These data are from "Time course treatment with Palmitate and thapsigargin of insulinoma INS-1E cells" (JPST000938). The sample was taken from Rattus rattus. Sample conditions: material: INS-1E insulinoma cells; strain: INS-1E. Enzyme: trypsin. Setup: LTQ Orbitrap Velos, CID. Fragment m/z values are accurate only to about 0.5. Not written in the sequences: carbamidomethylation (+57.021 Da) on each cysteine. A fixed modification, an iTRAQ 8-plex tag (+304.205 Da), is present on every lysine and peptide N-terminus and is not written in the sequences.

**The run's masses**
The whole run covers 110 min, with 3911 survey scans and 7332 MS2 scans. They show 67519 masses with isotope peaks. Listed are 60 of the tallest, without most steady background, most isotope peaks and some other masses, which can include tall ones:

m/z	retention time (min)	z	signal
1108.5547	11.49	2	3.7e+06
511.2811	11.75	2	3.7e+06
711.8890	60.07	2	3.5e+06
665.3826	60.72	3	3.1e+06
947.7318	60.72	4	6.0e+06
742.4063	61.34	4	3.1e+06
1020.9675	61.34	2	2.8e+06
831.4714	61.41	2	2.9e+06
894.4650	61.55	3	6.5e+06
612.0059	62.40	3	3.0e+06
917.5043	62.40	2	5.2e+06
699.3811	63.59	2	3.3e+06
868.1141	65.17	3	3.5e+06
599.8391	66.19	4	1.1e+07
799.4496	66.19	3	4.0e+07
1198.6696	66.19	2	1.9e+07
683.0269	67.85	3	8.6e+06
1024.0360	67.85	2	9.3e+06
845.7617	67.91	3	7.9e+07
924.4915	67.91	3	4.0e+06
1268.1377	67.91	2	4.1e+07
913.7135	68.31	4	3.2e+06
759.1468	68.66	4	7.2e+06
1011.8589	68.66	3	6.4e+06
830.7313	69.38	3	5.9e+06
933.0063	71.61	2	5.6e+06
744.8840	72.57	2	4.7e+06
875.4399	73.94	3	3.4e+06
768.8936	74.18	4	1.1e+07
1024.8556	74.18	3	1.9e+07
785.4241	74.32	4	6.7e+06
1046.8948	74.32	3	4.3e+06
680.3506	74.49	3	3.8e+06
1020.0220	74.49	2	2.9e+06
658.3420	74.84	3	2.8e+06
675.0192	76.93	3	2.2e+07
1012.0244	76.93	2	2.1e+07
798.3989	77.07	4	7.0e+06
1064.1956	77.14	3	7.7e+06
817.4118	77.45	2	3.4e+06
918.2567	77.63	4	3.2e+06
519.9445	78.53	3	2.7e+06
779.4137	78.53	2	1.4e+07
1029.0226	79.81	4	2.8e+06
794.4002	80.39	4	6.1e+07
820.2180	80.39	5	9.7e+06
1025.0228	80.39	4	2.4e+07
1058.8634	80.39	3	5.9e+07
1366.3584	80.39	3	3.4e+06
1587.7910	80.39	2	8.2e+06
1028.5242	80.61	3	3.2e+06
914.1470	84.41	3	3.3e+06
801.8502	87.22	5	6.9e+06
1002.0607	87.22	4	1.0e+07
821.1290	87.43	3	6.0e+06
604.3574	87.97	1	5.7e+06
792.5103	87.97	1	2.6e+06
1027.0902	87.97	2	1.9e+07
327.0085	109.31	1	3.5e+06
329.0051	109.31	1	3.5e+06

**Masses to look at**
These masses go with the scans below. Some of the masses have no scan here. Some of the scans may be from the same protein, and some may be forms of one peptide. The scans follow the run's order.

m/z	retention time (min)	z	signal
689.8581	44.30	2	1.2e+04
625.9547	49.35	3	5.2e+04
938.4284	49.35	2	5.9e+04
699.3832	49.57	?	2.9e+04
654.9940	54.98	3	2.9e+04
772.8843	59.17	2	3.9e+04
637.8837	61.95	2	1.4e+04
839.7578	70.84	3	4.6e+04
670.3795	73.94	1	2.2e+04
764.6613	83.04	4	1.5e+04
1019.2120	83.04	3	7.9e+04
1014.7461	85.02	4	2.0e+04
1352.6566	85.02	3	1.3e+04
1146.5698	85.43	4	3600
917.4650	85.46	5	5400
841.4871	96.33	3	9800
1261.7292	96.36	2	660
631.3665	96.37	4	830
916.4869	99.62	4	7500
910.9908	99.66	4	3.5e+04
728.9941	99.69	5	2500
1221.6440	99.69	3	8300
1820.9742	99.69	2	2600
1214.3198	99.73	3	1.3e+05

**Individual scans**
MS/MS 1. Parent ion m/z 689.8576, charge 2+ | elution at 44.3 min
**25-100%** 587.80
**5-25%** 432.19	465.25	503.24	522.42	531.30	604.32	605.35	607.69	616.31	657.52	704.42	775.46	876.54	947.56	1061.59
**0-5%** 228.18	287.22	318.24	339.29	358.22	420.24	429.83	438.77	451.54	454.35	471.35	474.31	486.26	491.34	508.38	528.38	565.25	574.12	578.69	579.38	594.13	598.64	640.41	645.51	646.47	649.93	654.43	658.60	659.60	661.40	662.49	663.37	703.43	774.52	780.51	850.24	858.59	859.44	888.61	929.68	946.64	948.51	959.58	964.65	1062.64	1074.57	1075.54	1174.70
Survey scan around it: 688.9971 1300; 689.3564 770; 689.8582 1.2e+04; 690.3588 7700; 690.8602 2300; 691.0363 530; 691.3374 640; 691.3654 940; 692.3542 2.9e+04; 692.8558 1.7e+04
Matched peaks:
318.24 → y3
432.19 → y4
503.24 → y5
604.32 → y6
774.52 → y8
959.58 → y10
420.24 → b1
491.34 → b2
605.35 → b3
704.42 → b4
775.46 → b5
876.54 → b6
947.56 → b7
1061.59 → b8
1174.70 → b9
948.51 → b7 13C
1062.64 → b8 13C
Suggested sequence: DANVATANLGE [very high, 99%]

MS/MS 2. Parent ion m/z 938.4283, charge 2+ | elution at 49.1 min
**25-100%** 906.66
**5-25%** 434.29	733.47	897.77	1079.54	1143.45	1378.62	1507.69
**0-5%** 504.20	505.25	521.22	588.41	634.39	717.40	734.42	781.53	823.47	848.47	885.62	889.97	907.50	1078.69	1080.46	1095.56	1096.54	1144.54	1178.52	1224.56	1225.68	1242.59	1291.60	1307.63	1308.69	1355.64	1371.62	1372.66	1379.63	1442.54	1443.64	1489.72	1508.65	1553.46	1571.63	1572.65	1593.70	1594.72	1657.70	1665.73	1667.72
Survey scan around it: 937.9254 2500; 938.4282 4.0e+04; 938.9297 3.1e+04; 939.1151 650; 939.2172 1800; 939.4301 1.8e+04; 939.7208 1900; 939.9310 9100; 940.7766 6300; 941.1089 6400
Matched peaks:
521.22 → y3
733.47 → y5
1095.56 → y8
1442.54 → y11
434.29 → b1
1143.45 → b7
1242.59 → b8
1355.64 → b9
504.20 → y3-NH3
734.42 → y5 13C
1096.54 → y8 13C
1144.54 → b7 13C
1443.64 → y11 13C
Suggested sequence: EAM(ox)ECSDVIW(diox)QR [high, 85%]

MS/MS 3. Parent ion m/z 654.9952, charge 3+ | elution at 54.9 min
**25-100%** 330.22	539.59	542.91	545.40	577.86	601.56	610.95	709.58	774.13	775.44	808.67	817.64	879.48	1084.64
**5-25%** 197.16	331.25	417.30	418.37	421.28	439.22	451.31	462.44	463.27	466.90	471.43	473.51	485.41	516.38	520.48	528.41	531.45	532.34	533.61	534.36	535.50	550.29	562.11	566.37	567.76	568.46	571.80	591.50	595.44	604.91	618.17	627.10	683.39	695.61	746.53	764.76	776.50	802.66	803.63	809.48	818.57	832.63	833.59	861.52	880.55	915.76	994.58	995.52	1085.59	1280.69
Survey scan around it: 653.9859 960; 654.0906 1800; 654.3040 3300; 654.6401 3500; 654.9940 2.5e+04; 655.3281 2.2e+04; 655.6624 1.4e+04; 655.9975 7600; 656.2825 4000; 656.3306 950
Matched peaks:
330.22 → y3
417.30 → y4
683.39 → y6
879.48 → y8
994.58 → y9
566.37 → y10²⁺
418.37 → b1
531.45 → b2
775.44 → b4
832.63 → b5
485.41 → b6²⁺
1084.64 → b7
542.91 → b7²⁺
591.50 → b8²⁺
1280.69 → b9
709.58 → b10²⁺
774.13 → b11²⁺
817.64 → b12²⁺
545.40 → b12³⁺
577.86 → b13³⁺
915.76 → b14²⁺
610.95 → b14³⁺
528.41 → y5-H2O
861.52 → y8-H2O
808.67 → b12-H2O²⁺
516.38 → b11³⁺ or y14³⁺
532.34 → b2 13C
776.50 → b4 13C
833.59 → b5 13C
880.55 → y8 13C
1085.59 → b7 13C
Suggested sequence: LLDEGHDPVHESPVD [very high, 99%]

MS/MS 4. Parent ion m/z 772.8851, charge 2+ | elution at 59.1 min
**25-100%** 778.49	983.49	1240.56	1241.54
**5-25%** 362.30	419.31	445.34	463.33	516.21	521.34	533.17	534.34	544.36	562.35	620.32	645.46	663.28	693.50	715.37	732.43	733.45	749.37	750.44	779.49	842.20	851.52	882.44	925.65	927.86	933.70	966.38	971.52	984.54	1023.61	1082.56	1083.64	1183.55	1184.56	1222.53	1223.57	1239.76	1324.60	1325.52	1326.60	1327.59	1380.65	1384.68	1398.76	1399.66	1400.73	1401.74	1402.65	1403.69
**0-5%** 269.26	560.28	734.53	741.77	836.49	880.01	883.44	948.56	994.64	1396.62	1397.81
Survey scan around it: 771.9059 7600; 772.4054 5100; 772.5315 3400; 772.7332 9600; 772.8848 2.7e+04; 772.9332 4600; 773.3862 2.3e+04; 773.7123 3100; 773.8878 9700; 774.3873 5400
Matched peaks: no assignments
Suggested sequence: unidentified

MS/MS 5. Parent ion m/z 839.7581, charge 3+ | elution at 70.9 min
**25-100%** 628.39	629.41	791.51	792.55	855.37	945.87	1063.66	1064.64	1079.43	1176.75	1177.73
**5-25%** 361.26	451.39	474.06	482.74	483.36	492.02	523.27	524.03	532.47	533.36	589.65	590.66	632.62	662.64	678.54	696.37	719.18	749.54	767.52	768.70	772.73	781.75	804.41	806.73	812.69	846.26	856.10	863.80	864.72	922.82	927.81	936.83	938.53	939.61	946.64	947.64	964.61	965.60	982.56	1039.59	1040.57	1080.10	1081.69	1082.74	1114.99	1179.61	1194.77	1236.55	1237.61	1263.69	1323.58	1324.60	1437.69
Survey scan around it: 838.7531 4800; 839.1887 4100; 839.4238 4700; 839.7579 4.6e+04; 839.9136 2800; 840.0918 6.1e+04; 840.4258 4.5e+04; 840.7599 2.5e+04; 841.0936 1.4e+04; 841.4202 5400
Matched peaks:
361.26 → y3
628.39 → y6
791.51 → y7
938.53 → y8
1039.59 → y9
1323.58 → y13
662.64 → y13²⁺
719.18 → y14²⁺
696.37 → b3
767.52 → b4
982.56 → b6
492.02 → b6²⁺
1081.69 → b7
1194.77 → b8
1263.69 → b9
945.87 → b15²⁺
1079.43 → b18²⁺
1179.61 → y11-H2O
1237.61 → y12-NH3
749.54 → b4-H2O
964.61 → b6-H2O
1063.66 → b7-H2O
1176.75 → b8-H2O
629.41 → y6 13C
792.55 → y7 13C
939.61 → y8 13C
965.60 → b6-H2O 13C
1064.64 → b7-H2O 13C
1082.74 → b7 13C
1324.60 → y13 13C
Suggested sequence: DLYANTVLS(-h2o)GGTTM(ox)YPGIADR [very low, 35%] / DLYANTVLSGGT(-h2o)TM(ox)YPGIADR [very low, 30%] / DLYANT(-h2o)VLSGGTTM(ox)YPGIADR [very low, 20%]

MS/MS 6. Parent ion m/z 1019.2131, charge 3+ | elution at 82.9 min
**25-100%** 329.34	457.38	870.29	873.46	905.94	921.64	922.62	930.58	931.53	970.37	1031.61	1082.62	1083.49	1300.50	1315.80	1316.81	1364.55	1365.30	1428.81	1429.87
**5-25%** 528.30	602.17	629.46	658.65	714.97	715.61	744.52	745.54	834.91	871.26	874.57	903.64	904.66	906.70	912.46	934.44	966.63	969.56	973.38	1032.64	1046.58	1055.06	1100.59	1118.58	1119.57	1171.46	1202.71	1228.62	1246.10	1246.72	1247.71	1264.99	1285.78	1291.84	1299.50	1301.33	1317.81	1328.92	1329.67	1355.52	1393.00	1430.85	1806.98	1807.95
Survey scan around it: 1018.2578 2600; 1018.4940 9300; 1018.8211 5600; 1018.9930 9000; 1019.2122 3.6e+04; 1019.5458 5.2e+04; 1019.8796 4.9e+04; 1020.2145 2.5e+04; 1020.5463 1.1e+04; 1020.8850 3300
Matched peaks:
329.34 → y3
457.38 → y5
528.30 → y6
629.46 → y7
744.52 → y8
873.46 → y9
930.58 → y10
1031.61 → y11
1118.58 → y12
1246.72 → y14
921.64 → b6
1202.71 → b9
1315.80 → b10
1428.81 → b11
870.29 → b15²⁺
905.94 → b16²⁺
934.44 → b17²⁺
969.56 → b18²⁺
1264.99 → b24²⁺
1300.50 → b25²⁺
1328.92 → b26²⁺
1364.55 → b27²⁺
1393.00 → b28²⁺
912.46 → y10-H2O
1100.59 → y12-H2O
1228.62 → y14-H2O
903.64 → b6-H2O
1355.52 → b27-H2O²⁺
745.54 → y8 13C
874.57 → y9 13C
904.66 → b6-H2O 13C
922.62 → b6 13C
931.53 → y10 13C
1032.64 → y11 13C
1119.57 → y12 13C
1247.71 → y14 13C
1316.81 → b10 13C
1429.87 → b11 13C
Suggested sequence: SSLESIPLALLPAAAAGASTGEDTAGAGPR [very high, 99%]

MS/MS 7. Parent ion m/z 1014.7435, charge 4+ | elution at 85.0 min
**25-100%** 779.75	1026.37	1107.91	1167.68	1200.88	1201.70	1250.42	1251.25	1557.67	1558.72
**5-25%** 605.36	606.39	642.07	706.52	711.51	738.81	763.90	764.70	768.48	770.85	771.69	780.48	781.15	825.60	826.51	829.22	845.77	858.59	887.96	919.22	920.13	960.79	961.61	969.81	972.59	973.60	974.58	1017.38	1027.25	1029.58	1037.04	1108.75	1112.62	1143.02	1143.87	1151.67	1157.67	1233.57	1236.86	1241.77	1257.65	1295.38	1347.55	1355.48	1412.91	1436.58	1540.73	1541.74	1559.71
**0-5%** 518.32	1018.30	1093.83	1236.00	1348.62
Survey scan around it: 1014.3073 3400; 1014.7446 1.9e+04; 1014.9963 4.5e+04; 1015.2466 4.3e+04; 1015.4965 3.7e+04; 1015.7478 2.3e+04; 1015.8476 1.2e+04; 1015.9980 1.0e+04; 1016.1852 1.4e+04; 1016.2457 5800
Matched peaks:
518.32 → y4
605.36 → y5
768.48 → y6
825.60 → y7
972.59 → y8
1233.57 → y10
1347.55 → y11
1557.67 → y13
779.75 → y13²⁺
829.22 → y14²⁺
711.51 → b4
1112.62 → b8
642.07 → b10²⁺
706.52 → b11²⁺
763.90 → b12²⁺
845.77 → b13²⁺
919.22 → b14²⁺
969.81 → b15²⁺
1026.37 → b16²⁺
1107.91 → b17²⁺
1143.02 → b18²⁺
1200.88 → b19²⁺
1250.42 → b20²⁺
1355.48 → b22²⁺
1540.73 → y13-NH3
1151.67 → b9-H2O
606.39 → y5 13C
826.51 → y7 13C
973.60 → y8 13C
1348.62 → y11 13C
1541.74 → y13-NH3 13C
1558.72 → y13 13C
Suggested sequence: HGVITGQDGIEDYFTLYADVPLNNM(ox)FGYSTELR [very high, 99%]

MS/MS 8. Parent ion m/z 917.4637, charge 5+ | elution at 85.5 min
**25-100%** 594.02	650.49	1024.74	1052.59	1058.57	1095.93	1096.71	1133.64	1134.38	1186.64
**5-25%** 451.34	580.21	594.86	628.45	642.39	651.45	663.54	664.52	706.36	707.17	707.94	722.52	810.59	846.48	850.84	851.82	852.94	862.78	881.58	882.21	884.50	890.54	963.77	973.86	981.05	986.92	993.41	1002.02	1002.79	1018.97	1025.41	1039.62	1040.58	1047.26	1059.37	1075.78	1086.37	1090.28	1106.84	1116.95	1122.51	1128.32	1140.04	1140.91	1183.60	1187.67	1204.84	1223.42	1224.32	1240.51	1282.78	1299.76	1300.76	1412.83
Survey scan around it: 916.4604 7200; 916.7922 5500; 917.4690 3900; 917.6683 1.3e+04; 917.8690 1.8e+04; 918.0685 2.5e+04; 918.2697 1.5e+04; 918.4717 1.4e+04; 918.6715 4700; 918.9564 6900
Matched peaks:
451.34 → y1
651.45 → y3
722.52 → y4
628.45 → y6²⁺
663.54 → b4
810.59 → b5
1039.62 → b7
1186.64 → b8
594.02 → b8²⁺
1299.76 → b9
650.49 → b9²⁺
1412.83 → b10
664.52 → b4 13C
1040.58 → b7 13C
1187.67 → b8 13C
1300.76 → b9 13C
Suggested sequence: SGTIFDNFLITN(deam)DEAYAEEFGNETWGVTKAAEK picked at isotope +2 [very low, 35%] / SGTIFDNFLITNDEAYAEEFGN(deam)ETWGVTKAAEK picked at isotope +2 [very low, 35%] / SGTIFDNFLITNDEAYAEEFGNETWGVTKAAEK picked at isotope +3 [very low, 10%] / SGTIFDN(deam)FLITNDEAYAEEFGNETWGVTKAAEK picked at isotope +2 [very low, 5%]

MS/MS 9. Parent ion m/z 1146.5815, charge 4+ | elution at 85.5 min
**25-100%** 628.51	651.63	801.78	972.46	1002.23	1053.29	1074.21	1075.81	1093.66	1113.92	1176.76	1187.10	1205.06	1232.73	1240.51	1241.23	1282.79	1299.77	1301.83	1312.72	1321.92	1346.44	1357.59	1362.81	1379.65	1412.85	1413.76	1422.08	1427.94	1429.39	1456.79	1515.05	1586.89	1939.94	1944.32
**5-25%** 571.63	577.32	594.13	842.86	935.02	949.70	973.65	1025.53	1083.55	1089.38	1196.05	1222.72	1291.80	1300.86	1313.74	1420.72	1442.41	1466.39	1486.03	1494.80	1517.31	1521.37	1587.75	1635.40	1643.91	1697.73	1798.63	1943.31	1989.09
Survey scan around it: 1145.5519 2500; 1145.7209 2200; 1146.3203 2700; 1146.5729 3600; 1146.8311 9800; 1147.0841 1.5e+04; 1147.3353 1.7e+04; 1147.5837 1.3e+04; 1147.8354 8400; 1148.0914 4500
Matched peaks:
651.63 → y3
628.51 → y6²⁺
1943.31 → y12
1074.21 → y14²⁺
594.13 → b8²⁺
1299.77 → b9
1412.85 → b10
1053.29 → b16²⁺
1089.38 → b17²⁺
1291.80 → b20²⁺
1442.41 → b23²⁺
1282.79 → b20-H2O²⁺ or b9-NH3
1300.86 → b9 13C
1413.76 → b10 13C
1944.32 → y12 13C
Suggested sequence: SGTIFDNFLITNDEAYAEEFGN(deam)ETWGVTKAAEK picked at isotope +2 [very low, 10%] / SGTIFDNFLITN(deam)DEAYAEEFGNETWGVTKAAEK picked at isotope +2 [very low, 10%] / SGTIFDN(deam)FLITNDEAYAEEFGNETWGVTKAAEK picked at isotope +2 [very low, 10%]

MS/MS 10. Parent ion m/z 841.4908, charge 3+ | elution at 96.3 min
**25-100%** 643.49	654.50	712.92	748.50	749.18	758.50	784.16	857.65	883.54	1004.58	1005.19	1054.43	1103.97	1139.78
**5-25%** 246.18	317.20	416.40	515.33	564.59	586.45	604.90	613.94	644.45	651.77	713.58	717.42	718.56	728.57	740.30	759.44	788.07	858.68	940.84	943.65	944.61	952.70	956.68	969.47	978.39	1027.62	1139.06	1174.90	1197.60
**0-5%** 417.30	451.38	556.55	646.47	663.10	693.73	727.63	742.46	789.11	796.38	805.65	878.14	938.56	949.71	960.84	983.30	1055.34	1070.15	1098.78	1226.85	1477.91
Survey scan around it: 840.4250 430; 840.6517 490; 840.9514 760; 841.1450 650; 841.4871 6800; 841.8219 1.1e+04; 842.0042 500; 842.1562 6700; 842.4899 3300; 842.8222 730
Matched peaks:
246.18 → y2
317.20 → y3
416.40 → y4
515.33 → y5
586.45 → y6
643.49 → y7
758.50 → y8
857.65 → y9
956.68 → y10
1027.62 → y11
1098.78 → y12
1197.60 → y13
646.47 → b3
717.42 → b4
943.65 → b6
1139.78 → b8
1226.85 → b9
712.92 → b11²⁺
748.50 → b12²⁺
784.16 → b13²⁺
940.84 → b16²⁺
969.47 → b17²⁺
1004.58 → b18²⁺
1054.43 → b19²⁺
1103.97 → b20²⁺
1139.06 → b21²⁺
1174.90 → b22²⁺
938.56 → y10-H2O
1477.91 → b12-H2O
417.30 → y4 13C
644.45 → y7 13C
718.56 → b4 13C
759.44 → y8 13C
858.68 → y9 13C
Suggested sequence: VELAPEPVSVVAAVVDGAVVAAR [very high, 99%]

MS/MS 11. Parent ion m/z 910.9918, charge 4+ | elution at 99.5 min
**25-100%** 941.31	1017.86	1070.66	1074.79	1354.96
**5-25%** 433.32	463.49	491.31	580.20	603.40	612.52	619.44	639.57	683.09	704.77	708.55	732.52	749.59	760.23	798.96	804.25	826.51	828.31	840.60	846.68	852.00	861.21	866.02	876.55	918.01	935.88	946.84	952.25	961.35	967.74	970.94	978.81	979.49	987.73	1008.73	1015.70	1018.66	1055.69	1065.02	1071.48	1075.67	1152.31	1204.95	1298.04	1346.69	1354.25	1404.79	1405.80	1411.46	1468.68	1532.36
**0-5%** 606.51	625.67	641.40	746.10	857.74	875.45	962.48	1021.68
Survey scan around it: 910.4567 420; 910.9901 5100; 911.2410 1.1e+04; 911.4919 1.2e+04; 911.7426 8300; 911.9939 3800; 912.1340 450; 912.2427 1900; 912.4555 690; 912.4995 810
Matched peaks:
433.32 → y4
580.20 → y5
708.55 → y6
639.57 → b9²⁺
683.09 → b10²⁺
861.21 → b13²⁺
1017.86 → b16²⁺
1074.79 → b17²⁺
1204.95 → b19²⁺
1298.04 → b21²⁺
1354.25 → b22²⁺
1346.69 → b10-H2O
1008.73 → b16-H2O²⁺
804.25 → b12²⁺ or y7-NH3
952.25 → b15-H2O²⁺ or y17-H2O²⁺
Suggested sequence: LSREEGTSLSLENLSLNPYEGLLLQFPFVA [high, 90%]

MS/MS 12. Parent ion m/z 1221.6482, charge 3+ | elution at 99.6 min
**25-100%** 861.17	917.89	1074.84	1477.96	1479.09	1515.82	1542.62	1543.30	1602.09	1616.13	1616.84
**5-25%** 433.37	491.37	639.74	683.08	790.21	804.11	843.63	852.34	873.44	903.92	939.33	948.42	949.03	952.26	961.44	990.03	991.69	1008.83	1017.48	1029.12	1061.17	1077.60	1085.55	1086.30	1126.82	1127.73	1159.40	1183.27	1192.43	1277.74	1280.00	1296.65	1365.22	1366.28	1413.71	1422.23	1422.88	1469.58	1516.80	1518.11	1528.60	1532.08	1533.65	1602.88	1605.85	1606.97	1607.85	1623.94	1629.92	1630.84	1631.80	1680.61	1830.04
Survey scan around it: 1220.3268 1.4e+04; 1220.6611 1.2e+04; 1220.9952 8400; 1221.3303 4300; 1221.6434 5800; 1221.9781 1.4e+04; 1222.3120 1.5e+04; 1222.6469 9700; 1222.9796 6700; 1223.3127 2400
Compared with scan 11, this peptide measures about 21.98 Da heavier. The peaks in common include that scan's b9²⁺, b10²⁺, b13²⁺, b16²⁺, b17²⁺ and y4. Moved by the same mass, divided by the ion's charge: scan 11's b22²⁺ to 1365.22.
Matched peaks:
433.37 → y4
1515.82 → y13
1629.92 → y14
1830.04 → y16
1077.60 → b7
1277.74 → b9
639.74 → b9²⁺
683.08 → b10²⁺
1477.96 → b11
1606.97 → b12
804.11 → b12²⁺
861.17 → b13²⁺
917.89 → b14²⁺
961.44 → b15²⁺
1017.48 → b16²⁺
1074.84 → b17²⁺
1365.22 → b22²⁺
1422.23 → b23²⁺
1542.62 → b25²⁺
1616.13 → b26²⁺
952.26 → b15-H2O²⁺
1008.83 → b16-H2O²⁺
1469.58 → b24-H2O²⁺
1533.65 → b25-H2O²⁺
1516.80 → y13 13C
1607.85 → b12 13C
1630.84 → y14 13C
Suggested sequence: LSREEGTSLSLENLSLNPYEGLLLQFPFVA plus a sodium ion in place of a proton (+21.982 Da), site not determined [high, 90%]

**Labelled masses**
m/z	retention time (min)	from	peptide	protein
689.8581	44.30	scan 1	DANVATANLGE	Chgb
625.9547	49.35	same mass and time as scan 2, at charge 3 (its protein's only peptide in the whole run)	EAM(ox)ECSDVIW(diox)QR	Lancl2 (rests on one peptide)
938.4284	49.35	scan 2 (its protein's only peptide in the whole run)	EAM(ox)ECSDVIW(diox)QR	Lancl2 (rests on one peptide)
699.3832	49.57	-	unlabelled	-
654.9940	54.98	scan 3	LLDEGHDPVHESPVD	Chgb
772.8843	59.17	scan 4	unlabelled	-
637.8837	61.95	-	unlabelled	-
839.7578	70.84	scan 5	DLYANTVLS(-h2o)GGTTM(ox)YPGIADR (only a guess)	Actg1 (or a close relative), if the peptide is right
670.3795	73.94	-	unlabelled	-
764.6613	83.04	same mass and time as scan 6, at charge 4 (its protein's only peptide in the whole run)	SSLESIPLALLPAAAAGASTGEDTAGAGPR	Exoc8 (rests on one peptide)
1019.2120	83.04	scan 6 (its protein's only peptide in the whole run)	SSLESIPLALLPAAAAGASTGEDTAGAGPR	Exoc8 (rests on one peptide)
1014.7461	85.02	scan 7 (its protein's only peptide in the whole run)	HGVITGQDGIEDYFTLYADVPLNNM(ox)FGYSTELR	Gfm1 (rests on one peptide)
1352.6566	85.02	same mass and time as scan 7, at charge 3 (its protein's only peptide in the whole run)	HGVITGQDGIEDYFTLYADVPLNNM(ox)FGYSTELR	Gfm1 (rests on one peptide)
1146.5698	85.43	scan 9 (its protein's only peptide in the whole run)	SGTIFDNFLITNDEAYAEEFGN(deam)ETWGVTKAAEK picked at isotope +2 (only a guess)	Calr, if the peptide is right (rests on one peptide)
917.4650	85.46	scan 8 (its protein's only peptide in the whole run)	SGTIFDNFLITN(deam)DEAYAEEFGNETWGVTKAAEK picked at isotope +2 (uncertain)	Calr (rests on one peptide)
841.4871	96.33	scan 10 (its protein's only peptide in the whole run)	VELAPEPVSVVAAVVDGAVVAAR	Mypop (rests on one peptide)
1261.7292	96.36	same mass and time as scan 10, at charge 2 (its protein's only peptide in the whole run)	VELAPEPVSVVAAVVDGAVVAAR	Mypop (rests on one peptide)
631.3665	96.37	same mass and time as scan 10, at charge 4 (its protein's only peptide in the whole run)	VELAPEPVSVVAAVVDGAVVAAR	Mypop (rests on one peptide)
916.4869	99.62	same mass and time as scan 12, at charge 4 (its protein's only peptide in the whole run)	LSREEGTSLSLENLSLNPYEGLLLQFPFVA with a sodium ion in place of a proton (+21.982 Da); the site is not settled	Slc3a2 (rests on one peptide)
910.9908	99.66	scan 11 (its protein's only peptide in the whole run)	LSREEGTSLSLENLSLNPYEGLLLQFPFVA	Slc3a2 (rests on one peptide)
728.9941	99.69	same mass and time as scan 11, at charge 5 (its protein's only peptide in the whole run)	LSREEGTSLSLENLSLNPYEGLLLQFPFVA	Slc3a2 (rests on one peptide)
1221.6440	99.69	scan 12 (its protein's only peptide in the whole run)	LSREEGTSLSLENLSLNPYEGLLLQFPFVA, carrying a sodium ion in place of a proton (+21.982 Da) at an undetermined site	Slc3a2 (rests on one peptide)
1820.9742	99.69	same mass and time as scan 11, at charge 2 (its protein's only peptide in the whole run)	LSREEGTSLSLENLSLNPYEGLLLQFPFVA	Slc3a2 (rests on one peptide)
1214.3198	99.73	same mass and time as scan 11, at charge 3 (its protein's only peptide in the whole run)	LSREEGTSLSLENLSLNPYEGLLLQFPFVA	Slc3a2 (rests on one peptide)

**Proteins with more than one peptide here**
- Scans 1 and 3: 2 peptides of Secretogranin-1 (Chgb, O35314, Rattus norvegicus). These scans cover residues 311-321 and 435-449 of its 675 residues.